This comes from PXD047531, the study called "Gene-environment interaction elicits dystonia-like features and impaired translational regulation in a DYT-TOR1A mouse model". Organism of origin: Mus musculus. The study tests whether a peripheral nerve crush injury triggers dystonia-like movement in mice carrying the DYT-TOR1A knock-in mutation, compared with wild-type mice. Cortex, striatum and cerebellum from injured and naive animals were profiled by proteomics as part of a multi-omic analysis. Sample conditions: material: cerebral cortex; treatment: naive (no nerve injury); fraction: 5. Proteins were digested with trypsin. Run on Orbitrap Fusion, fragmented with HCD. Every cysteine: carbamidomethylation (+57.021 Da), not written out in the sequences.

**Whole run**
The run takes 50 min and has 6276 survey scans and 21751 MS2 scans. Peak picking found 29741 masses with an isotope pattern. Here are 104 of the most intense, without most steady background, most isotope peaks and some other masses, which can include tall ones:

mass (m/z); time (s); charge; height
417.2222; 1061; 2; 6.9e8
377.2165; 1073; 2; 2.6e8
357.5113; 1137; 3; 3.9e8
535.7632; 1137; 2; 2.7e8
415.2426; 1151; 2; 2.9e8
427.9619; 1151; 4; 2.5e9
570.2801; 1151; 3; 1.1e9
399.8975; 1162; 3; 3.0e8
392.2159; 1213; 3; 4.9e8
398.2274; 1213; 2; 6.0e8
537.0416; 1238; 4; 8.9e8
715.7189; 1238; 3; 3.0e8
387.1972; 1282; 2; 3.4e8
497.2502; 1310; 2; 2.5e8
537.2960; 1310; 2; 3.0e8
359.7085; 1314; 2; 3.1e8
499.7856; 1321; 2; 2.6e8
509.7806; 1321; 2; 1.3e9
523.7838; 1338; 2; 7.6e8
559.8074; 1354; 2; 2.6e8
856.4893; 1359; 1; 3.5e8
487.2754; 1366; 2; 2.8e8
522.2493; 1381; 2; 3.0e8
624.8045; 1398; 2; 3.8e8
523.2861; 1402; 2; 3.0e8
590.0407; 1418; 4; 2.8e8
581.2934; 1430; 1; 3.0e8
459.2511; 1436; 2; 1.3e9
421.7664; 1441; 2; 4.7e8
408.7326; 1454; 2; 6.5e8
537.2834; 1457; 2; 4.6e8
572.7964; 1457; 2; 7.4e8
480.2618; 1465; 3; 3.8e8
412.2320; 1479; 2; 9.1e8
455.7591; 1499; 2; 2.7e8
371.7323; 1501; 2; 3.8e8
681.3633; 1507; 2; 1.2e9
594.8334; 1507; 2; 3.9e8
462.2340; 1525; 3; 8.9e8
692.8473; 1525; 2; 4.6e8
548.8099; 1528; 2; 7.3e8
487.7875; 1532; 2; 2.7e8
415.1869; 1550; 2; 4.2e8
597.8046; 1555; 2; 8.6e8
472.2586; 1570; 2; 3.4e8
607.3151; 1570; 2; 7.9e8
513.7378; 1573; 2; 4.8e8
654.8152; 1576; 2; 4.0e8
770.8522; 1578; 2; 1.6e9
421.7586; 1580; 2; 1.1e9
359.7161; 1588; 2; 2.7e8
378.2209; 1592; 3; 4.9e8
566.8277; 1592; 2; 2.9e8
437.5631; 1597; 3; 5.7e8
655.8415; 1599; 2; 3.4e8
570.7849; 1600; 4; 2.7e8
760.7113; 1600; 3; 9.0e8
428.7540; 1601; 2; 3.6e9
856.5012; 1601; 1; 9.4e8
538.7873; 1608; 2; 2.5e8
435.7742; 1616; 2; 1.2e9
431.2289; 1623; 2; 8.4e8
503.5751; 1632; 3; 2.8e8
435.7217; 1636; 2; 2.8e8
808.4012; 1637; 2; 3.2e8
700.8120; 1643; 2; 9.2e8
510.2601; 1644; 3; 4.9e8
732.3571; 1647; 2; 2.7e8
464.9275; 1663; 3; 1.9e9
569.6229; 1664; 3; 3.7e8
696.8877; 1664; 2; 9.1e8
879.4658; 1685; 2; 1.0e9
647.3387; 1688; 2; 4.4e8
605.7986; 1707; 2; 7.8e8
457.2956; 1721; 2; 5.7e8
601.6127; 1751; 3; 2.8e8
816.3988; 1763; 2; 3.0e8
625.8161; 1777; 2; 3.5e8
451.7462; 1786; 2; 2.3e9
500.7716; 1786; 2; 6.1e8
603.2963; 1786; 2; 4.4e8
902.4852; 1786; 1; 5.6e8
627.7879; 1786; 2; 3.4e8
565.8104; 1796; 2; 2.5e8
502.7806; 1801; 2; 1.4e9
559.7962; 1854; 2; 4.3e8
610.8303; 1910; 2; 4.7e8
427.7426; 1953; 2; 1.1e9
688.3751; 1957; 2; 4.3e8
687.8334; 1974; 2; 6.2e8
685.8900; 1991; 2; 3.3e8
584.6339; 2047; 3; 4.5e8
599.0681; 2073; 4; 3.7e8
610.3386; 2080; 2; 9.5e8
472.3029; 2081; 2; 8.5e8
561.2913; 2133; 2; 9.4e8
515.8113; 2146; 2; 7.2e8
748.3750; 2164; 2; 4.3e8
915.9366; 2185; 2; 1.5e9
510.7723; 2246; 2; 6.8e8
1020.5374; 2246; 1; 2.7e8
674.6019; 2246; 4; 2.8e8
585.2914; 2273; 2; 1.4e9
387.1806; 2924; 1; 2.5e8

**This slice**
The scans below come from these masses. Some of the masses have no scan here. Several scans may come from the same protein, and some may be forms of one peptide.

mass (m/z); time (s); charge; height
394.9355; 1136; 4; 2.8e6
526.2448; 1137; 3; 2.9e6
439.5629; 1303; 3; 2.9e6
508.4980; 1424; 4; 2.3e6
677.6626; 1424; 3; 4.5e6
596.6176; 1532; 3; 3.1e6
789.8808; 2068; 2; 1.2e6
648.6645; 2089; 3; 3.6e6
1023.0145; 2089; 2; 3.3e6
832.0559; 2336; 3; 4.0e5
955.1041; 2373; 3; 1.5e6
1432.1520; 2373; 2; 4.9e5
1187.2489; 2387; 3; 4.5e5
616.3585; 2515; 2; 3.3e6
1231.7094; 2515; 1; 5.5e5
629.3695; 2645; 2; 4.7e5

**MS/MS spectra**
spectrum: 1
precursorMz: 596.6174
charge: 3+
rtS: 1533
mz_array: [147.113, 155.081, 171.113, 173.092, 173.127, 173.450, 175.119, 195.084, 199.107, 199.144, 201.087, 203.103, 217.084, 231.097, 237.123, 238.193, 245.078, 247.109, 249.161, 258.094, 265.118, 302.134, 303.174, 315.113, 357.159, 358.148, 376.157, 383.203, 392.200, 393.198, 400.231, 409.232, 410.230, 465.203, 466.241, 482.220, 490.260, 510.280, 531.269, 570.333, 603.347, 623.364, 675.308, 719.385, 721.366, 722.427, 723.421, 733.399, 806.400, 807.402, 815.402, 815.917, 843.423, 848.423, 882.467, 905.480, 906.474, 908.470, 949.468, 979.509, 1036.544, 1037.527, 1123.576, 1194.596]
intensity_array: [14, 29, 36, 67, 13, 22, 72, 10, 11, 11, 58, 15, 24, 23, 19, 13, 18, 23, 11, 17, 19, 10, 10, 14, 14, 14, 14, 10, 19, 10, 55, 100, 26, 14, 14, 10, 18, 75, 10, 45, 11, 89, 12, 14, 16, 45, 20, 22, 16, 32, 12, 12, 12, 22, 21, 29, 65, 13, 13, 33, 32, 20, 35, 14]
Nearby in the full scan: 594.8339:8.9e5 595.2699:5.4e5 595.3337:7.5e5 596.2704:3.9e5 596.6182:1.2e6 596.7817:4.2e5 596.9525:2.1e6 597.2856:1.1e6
Proposed sequence: AEYTEASGPCVLTPHR
Chance of being right: 99%
Annotated peaks: 175.12 [y1+], 409.23 [y3+], 510.28 [y4+], 623.36 [y5+], 722.43 [y6+], 882.47 [y7+], 979.51 [y8+], 490.26 [y8++], 1036.54 [y9+], 1123.58 [y10+], 1194.60 [y11+], 201.09 [b2+], 465.20 [b4+], 392.20 [y3-NH3+], 303.17 [y5-H2O++], 173.09 [a2+], 155.08 [internal-GP], 171.11 [internal-TP-CO], 199.11 [internal-TP], 203.10 [internal-TE-CO], 231.10 [internal-TE], 237.12 [internal-YT-CO], 247.11 [internal-YT-H2O], 265.12 [internal-YT], 302.13 [internal-TEA], 315.11 [internal-GPC], 357.16 [internal-PCV]

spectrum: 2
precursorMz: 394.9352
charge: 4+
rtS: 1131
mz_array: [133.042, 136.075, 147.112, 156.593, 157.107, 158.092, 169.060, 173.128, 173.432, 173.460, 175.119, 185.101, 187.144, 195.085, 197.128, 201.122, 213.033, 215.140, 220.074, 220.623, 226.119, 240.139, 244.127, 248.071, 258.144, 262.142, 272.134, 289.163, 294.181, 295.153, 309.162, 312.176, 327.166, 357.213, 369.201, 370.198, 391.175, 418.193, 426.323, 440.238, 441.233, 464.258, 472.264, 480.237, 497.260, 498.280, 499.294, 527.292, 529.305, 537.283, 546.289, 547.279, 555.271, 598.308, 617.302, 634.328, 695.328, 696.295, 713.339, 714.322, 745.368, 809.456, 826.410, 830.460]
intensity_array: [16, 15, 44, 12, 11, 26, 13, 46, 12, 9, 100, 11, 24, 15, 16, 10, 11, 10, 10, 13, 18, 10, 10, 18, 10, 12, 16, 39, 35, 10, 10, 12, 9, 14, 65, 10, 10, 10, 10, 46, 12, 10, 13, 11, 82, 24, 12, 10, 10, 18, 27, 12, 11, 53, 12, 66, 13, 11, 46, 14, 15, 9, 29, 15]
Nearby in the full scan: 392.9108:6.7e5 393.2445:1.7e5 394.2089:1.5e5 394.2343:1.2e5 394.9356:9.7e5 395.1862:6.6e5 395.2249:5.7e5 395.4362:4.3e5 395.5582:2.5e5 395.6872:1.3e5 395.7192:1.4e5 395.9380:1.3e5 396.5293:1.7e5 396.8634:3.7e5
Proposed sequence: ISCM[Oxidation]DKLDTGAGHR
Chance of being right: 99%
Annotated peaks: 175.12 [y1+], 312.18 [y2+], 156.59 [y2++], 369.20 [y3+], 185.10 [y3++], 440.24 [y4+], 220.62 [y4++], 497.26 [y5+], 598.31 [y6+], 713.34 [y7+], 826.41 [y8+], 201.12 [b2+], 157.11 [y1-H2O+], 158.09 [y1-NH3+], 295.15 [y2-NH3+], 480.24 [y5-NH3+], 695.33 [y7-H2O+], 696.30 [y7-NH3+], 173.13 [a2+], 220.07 [internal-SC-CO], 244.13 [internal-DK], 248.07 [internal-SC], 357.21 [internal-DKL], 133.04 [Imm-C(cam)]

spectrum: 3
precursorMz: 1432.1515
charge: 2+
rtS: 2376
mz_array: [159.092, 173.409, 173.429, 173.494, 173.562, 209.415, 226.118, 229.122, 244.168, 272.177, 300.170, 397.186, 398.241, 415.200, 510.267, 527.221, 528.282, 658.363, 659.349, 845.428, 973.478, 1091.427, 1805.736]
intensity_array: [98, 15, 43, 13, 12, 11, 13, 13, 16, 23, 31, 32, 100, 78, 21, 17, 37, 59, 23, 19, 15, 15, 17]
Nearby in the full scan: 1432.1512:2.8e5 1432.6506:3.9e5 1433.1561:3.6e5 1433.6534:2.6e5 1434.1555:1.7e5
Proposed sequence: EVWLLETPQADDFWCEGEPYPGPK
Chance of being right: 90%
Annotated peaks: 244.17 [y2+], 398.24 [y4+], 658.36 [y6+], 973.48 [y9+], 229.12 [b2+], 415.20 [b3+], 528.28 [b4+], 397.19 [b3-H2O+], 510.27 [b4-H2O+], 159.09 [Imm-W]

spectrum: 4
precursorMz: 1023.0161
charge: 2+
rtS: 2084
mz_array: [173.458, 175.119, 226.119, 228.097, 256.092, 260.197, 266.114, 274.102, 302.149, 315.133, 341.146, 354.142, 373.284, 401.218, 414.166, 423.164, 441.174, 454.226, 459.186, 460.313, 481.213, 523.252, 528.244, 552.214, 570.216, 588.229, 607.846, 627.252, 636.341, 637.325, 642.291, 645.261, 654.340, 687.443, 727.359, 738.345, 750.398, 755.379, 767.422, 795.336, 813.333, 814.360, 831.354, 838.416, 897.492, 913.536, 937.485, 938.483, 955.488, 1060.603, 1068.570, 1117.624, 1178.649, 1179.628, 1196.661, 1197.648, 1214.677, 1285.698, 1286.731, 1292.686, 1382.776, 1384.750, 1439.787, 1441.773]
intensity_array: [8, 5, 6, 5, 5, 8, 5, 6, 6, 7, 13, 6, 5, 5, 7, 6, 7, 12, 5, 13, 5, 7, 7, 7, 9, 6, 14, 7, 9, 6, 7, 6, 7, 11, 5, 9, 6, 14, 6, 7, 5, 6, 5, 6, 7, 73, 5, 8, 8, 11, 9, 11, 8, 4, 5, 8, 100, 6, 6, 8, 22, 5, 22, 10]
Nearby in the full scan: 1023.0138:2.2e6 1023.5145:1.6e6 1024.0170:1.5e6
Proposed sequence: GSSTGSEGPAPGFPENLSLLK
Chance of being right: 99%
Annotated peaks: 260.20 [y2+], 373.28 [y3+], 460.31 [y4+], 687.44 [y6+], 913.54 [y8+], 1060.60 [y9+], 1117.62 [y10+], 1214.68 [y11+], 607.85 [y11++], 1285.70 [y12+], 1382.78 [y13+], 1439.79 [y14+], 831.35 [b10+], 1196.66 [y11-H2O+], 1197.65 [y11-NH3+], 315.13 [b4-H2O+], 459.19 [b6-H2O+], 588.23 [b7-H2O+], 813.33 [b10-H2O+], 226.12 [internal-GPA], 256.09 [internal-GSE-H2O], 274.10 [internal-GSE], 302.15 [internal-PGF], 341.15 [internal-PEN], 528.24 [internal-PGFPE], 642.29 [internal-PGFPEN]

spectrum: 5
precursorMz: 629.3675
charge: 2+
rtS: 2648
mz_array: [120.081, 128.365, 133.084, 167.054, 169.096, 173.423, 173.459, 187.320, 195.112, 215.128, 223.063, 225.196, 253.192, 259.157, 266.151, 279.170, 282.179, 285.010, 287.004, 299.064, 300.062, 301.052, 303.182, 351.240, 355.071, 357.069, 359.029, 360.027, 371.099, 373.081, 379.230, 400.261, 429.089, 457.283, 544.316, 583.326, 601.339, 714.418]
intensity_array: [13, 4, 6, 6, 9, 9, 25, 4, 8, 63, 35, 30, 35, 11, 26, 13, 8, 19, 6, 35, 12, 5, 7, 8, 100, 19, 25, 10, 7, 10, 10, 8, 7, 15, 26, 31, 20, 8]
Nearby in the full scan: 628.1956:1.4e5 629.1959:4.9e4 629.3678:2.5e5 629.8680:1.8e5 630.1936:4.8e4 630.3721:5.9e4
Proposed sequence: [Delta:H(2)C(2)]-LLFGSGLPPALF
Chance of being right: 90%
Annotated peaks: 279.17 [y2+], 253.19 [b2+], 400.26 [b3+], 457.28 [b4+], 544.32 [b5+], 601.34 [b6+], 714.42 [b7+], 583.33 [b6-H2O+], 225.20 [a2+], 266.15 [internal-PPA], 120.08 [Imm-F]

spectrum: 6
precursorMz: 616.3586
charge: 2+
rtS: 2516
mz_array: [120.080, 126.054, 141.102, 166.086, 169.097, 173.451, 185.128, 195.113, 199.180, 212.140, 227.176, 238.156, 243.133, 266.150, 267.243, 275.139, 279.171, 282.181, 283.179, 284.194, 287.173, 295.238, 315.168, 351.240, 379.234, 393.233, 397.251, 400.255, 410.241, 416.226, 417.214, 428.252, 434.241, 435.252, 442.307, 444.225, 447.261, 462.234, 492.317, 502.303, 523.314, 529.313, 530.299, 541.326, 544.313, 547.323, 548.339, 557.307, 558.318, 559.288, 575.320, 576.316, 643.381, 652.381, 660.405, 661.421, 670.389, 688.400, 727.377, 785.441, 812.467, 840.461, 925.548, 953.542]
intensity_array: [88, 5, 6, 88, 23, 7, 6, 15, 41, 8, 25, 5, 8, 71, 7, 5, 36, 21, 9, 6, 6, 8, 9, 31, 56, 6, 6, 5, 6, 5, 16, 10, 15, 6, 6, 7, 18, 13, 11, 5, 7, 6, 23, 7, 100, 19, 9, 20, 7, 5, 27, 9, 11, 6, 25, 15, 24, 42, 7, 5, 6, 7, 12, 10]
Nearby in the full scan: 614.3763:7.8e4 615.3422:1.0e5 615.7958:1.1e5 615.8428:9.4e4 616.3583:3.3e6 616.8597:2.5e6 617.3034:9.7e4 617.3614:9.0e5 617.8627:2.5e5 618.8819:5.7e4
Against scan 5, the neutral mass is about 26.02 Da lighter. Shared peaks include that scan's y2+. Shifted by that mass: scan 5's b2+ to 227.18, b6+ to 575.32, b7+ to 688.40.
Proposed sequence: LLFGSGLPPALF
Chance of being right: 99%
Annotated peaks: 166.09 [y1+], 279.17 [y2+], 447.26 [y4+], 544.31 [y5+], 227.18 [b2+], 575.32 [b6+], 688.40 [b7+], 953.54 [b10+], 840.46 [y9-H2O+], 557.31 [b6-H2O+], 670.39 [b7-H2O+], 199.18 [a2+], 547.32 [a6+], 660.41 [a7+], 925.55 [a10+], 141.10 [internal-PA-CO], 169.10 [internal-PA], 185.13 [internal-AL], 195.11 [internal-PP], 266.15 [internal-PPA], 282.18 [internal-PAL], 315.17 [internal-GSGL], 379.23 [internal-LPPA], 120.08 [Imm-F]

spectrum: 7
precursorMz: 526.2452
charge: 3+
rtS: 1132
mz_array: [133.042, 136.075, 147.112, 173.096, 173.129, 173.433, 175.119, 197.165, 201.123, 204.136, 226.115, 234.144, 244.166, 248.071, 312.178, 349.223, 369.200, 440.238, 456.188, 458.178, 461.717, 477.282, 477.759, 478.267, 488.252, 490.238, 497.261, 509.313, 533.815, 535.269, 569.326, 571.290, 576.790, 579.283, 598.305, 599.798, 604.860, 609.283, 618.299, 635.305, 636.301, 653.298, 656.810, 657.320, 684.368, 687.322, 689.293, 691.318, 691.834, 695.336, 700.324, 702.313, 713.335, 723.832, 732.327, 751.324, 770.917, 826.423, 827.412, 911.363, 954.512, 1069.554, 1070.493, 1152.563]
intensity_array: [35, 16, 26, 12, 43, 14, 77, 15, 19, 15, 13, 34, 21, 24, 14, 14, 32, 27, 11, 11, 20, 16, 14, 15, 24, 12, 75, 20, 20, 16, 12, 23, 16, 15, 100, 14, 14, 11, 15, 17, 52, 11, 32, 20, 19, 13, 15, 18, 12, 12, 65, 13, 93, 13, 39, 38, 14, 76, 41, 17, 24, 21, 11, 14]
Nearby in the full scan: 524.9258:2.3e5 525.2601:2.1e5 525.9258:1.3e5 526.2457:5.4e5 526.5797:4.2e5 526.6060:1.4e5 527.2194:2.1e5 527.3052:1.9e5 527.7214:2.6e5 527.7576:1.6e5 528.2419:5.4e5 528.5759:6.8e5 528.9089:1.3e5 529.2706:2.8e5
Same neutral mass as scan 2, at another charge and at about the same time. The peaks in common include scan 2's y1+, y2+, y3+, y4+, y5+, y6+, y7+ and y8+.
Proposed sequence: ISCM[Oxidation]DKLDTGAGHR
Chance of being right: 99%
Annotated peaks: 175.12 [y1+], 312.18 [y2+], 369.20 [y3+], 440.24 [y4+], 497.26 [y5+], 598.31 [y6+], 713.34 [y7+], 826.42 [y8+], 954.51 [y9+], 477.76 [y9++], 1069.55 [y10+], 535.27 [y10++], 732.33 [y13++], 201.12 [b2+], 700.32 [y13-CH4SO++], 173.13 [a2+], 248.07 [internal-SC], 133.04 [Imm-C(cam)]

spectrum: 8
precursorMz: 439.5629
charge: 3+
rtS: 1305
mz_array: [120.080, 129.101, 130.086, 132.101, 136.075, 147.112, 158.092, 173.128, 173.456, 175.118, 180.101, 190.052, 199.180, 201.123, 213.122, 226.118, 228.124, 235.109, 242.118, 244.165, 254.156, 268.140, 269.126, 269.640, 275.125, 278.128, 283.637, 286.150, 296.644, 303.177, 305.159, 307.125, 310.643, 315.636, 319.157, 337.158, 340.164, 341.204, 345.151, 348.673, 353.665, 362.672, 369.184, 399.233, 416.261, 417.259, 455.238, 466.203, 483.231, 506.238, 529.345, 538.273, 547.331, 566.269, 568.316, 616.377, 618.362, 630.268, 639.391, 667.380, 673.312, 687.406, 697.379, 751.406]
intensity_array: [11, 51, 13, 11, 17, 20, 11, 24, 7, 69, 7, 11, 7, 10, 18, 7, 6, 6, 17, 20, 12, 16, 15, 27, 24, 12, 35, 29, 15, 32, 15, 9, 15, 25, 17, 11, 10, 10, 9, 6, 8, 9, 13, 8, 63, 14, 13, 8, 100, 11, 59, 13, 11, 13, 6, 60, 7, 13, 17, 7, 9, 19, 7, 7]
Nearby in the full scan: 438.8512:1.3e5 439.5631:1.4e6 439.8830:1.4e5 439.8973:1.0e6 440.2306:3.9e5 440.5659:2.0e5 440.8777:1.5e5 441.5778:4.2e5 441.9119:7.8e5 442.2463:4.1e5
Proposed sequence: PRDNM[Oxidation]ASLIQR
Chance of being right: 99%
Annotated peaks: 175.12 [y1+], 303.18 [y2+], 416.26 [y3+], 529.35 [y4+], 616.38 [y5+], 687.41 [y6+], 254.16 [b2+], 369.18 [b3+], 483.23 [b4+], 242.12 [b4++], 630.27 [b5+], 315.64 [b5++], 158.09 [y1-NH3+], 286.15 [y2-NH3+], 399.23 [y3-NH3+], 466.20 [b4-NH3+], 566.27 [b5-CH4SO+], 307.13 [b5-NH3++], 455.24 [a4+], 173.13 [internal-SL-CO], 201.12 [internal-SL]

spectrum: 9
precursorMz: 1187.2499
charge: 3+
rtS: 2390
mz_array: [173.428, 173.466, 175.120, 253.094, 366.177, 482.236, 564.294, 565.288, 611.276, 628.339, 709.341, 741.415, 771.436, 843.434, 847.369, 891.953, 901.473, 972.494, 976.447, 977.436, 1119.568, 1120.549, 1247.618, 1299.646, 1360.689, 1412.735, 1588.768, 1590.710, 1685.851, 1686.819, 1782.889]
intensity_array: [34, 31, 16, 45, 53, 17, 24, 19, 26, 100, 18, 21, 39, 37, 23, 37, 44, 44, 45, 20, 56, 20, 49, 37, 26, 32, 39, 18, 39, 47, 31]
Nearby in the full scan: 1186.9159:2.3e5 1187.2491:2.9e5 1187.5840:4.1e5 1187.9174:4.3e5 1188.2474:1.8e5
Proposed sequence: not identified

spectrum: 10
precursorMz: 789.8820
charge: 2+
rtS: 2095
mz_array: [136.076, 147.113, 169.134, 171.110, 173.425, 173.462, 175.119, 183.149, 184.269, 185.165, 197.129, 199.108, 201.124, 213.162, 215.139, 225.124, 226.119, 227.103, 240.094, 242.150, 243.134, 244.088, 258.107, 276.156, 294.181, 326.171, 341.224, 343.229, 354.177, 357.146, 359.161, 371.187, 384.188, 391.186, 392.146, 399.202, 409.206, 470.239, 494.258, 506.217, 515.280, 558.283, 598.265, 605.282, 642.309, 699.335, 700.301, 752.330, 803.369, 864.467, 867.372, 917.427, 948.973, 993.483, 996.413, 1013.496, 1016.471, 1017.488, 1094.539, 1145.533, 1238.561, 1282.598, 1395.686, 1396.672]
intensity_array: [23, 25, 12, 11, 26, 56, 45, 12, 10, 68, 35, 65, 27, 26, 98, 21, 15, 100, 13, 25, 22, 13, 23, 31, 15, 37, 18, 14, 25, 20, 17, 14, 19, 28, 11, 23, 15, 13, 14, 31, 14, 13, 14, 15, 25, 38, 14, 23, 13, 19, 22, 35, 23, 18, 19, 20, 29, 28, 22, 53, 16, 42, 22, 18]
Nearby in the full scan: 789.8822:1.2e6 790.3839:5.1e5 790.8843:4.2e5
Proposed sequence: VLQELEDFVDDKE
Chance of being right: 99%
Annotated peaks: 276.16 [y2+], 391.19 [y3+], 506.22 [y4+], 605.28 [y5+], 867.37 [y7+], 996.41 [y8+], 1238.56 [y10+], 213.16 [b2+], 341.22 [b3+], 185.17 [a2+]

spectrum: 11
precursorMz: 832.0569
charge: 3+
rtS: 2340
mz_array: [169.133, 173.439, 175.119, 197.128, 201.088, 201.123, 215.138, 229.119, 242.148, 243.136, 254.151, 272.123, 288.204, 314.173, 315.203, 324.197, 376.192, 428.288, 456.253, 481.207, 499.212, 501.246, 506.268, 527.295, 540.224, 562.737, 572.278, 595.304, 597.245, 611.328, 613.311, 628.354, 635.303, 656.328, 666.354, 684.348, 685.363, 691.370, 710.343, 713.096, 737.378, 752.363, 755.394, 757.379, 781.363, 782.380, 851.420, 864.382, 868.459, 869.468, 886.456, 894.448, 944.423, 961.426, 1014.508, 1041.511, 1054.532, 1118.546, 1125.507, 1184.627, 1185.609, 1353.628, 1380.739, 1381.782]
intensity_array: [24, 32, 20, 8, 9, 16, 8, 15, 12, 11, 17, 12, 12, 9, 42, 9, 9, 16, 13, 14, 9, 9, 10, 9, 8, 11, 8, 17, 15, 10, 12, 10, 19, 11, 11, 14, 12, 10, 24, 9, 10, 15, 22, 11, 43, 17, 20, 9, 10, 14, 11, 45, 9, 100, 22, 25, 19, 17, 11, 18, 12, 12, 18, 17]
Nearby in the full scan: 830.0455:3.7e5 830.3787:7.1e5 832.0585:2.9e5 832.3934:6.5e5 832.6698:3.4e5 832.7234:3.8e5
Proposed sequence: [Delta:H(2)C(2)]-DNFHGLAIFLDTYPNDETTER
Chance of being right: 75%
Annotated peaks: 175.12 [y1+], 635.30 [y5+], 864.38 [y7+], 961.43 [y8+], 481.21 [y8++], 562.74 [y9++], 540.22 [b4+], 597.25 [b5+], 781.36 [b7+], 894.45 [b8+], 1041.51 [b9+], 1353.63 [b12-NH3+], 242.15 [internal-GLA]

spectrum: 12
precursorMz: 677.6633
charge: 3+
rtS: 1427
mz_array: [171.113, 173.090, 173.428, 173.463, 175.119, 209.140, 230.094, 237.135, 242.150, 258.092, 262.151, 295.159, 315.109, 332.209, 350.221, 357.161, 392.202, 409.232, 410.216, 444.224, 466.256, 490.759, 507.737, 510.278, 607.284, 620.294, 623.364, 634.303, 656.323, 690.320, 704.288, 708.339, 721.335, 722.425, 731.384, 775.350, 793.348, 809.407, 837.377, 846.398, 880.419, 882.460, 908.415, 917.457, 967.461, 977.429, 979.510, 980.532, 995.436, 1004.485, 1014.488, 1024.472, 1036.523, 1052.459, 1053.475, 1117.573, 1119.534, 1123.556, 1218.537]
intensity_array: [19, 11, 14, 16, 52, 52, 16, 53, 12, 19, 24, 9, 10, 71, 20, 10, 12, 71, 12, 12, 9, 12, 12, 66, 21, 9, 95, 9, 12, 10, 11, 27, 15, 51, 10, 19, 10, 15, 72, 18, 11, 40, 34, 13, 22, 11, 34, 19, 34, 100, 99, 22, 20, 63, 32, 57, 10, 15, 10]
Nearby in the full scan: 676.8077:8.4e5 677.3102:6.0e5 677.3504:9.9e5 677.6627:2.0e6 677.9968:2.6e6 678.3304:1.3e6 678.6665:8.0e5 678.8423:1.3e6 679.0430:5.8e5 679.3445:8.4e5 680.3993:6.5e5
Relative to scan 1, this peptide measures about 243.14 Da heavier. Shared peaks include scan 1's y3+, y4+, y5+, y6+, y7+, y8+, y9+ and y10+. Moved by the same mass: scan 1's b2+ to 444.22 (b4+ here), b4+ to 708.34 (b6+ here).
Proposed sequence: SRAEYTEASGPCVLTPHR
Chance of being right: 99%
Annotated peaks: 175.12 [y1+], 409.23 [y3+], 510.28 [y4+], 623.36 [y5+], 722.43 [y6+], 882.46 [y7+], 979.51 [y8+], 1036.52 [y9+], 1123.56 [y10+], 444.22 [b4+], 607.28 [b5+], 708.34 [b6+], 837.38 [b7+], 908.42 [b8+], 995.44 [b9+], 1052.46 [b10+], 392.20 [y3-NH3+], 690.32 [b6-H2O+], 977.43 [b9-H2O+], 880.42 [a8+], 1024.47 [a10+], 230.09 [internal-PC-CO], 258.09 [internal-PC], 315.11 [internal-GPC], 357.16 [internal-PCV]

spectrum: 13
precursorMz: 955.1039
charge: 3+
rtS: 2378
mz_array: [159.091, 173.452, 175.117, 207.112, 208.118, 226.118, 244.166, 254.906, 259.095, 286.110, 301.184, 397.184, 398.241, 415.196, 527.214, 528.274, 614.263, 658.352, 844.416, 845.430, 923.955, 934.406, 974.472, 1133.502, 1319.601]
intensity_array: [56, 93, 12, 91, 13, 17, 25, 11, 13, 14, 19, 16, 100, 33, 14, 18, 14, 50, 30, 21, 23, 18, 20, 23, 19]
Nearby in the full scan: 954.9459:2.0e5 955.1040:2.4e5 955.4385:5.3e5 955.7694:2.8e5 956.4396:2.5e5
The same neutral mass as scan 3, in a different charge state and at about the same time. Recurring here: scan 3's b3+, b4+, y2+, y4+ and y6+.
Proposed sequence: EVWLLETPQADDFWCEGEPYPGPK
Chance of being right: 90%
Annotated peaks: 244.17 [y2+], 301.18 [y3+], 398.24 [y4+], 658.35 [y6+], 844.42 [y8+], 1133.50 [y10+], 415.20 [b3+], 528.27 [b4+], 397.18 [b3-H2O+], 226.12 [internal-PQ], 159.09 [Imm-W]

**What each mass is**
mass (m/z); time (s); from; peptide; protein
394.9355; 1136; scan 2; ISCM[Oxidation]DKLDTGAGHR; Ado
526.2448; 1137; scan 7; ISCM[Oxidation]DKLDTGAGHR; Ado
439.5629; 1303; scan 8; PRDNM[Oxidation]ASLIQR; Ado
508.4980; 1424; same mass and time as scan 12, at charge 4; SRAEYTEASGPCVLTPHR; Ado
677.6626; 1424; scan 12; SRAEYTEASGPCVLTPHR; Ado
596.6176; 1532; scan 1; AEYTEASGPCVLTPHR; Ado
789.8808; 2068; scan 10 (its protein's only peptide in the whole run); VLQELEDFVDDKE; Lratd1 (rests on one peptide)
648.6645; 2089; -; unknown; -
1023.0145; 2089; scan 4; GSSTGSEGPAPGFPENLSLLK; Ado
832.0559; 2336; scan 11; [Delta:H(2)C(2)]-DNFHGLAIFLDTYPNDETTER (uncertain); Lman2, if the peptide is right
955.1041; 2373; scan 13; EVWLLETPQADDFWCEGEPYPGPK; Ado
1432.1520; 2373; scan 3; EVWLLETPQADDFWCEGEPYPGPK; Ado
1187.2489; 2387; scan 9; unknown; -
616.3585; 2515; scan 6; LLFGSGLPPALF; Psmg2
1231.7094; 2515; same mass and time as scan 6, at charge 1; LLFGSGLPPALF; Psmg2
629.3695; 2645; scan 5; [Delta:H(2)C(2)]-LLFGSGLPPALF; Psmg2

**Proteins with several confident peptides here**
- Scans 1, 2, 3, 4, 7, 8, 12 and 13: 6 peptides of 2-aminoethanethiol dioxygenase (Ado, Q6PDY2). These scans cover residues 2-12, 23-43, 118-131, 158-175 and 230-253 of its 256 residues.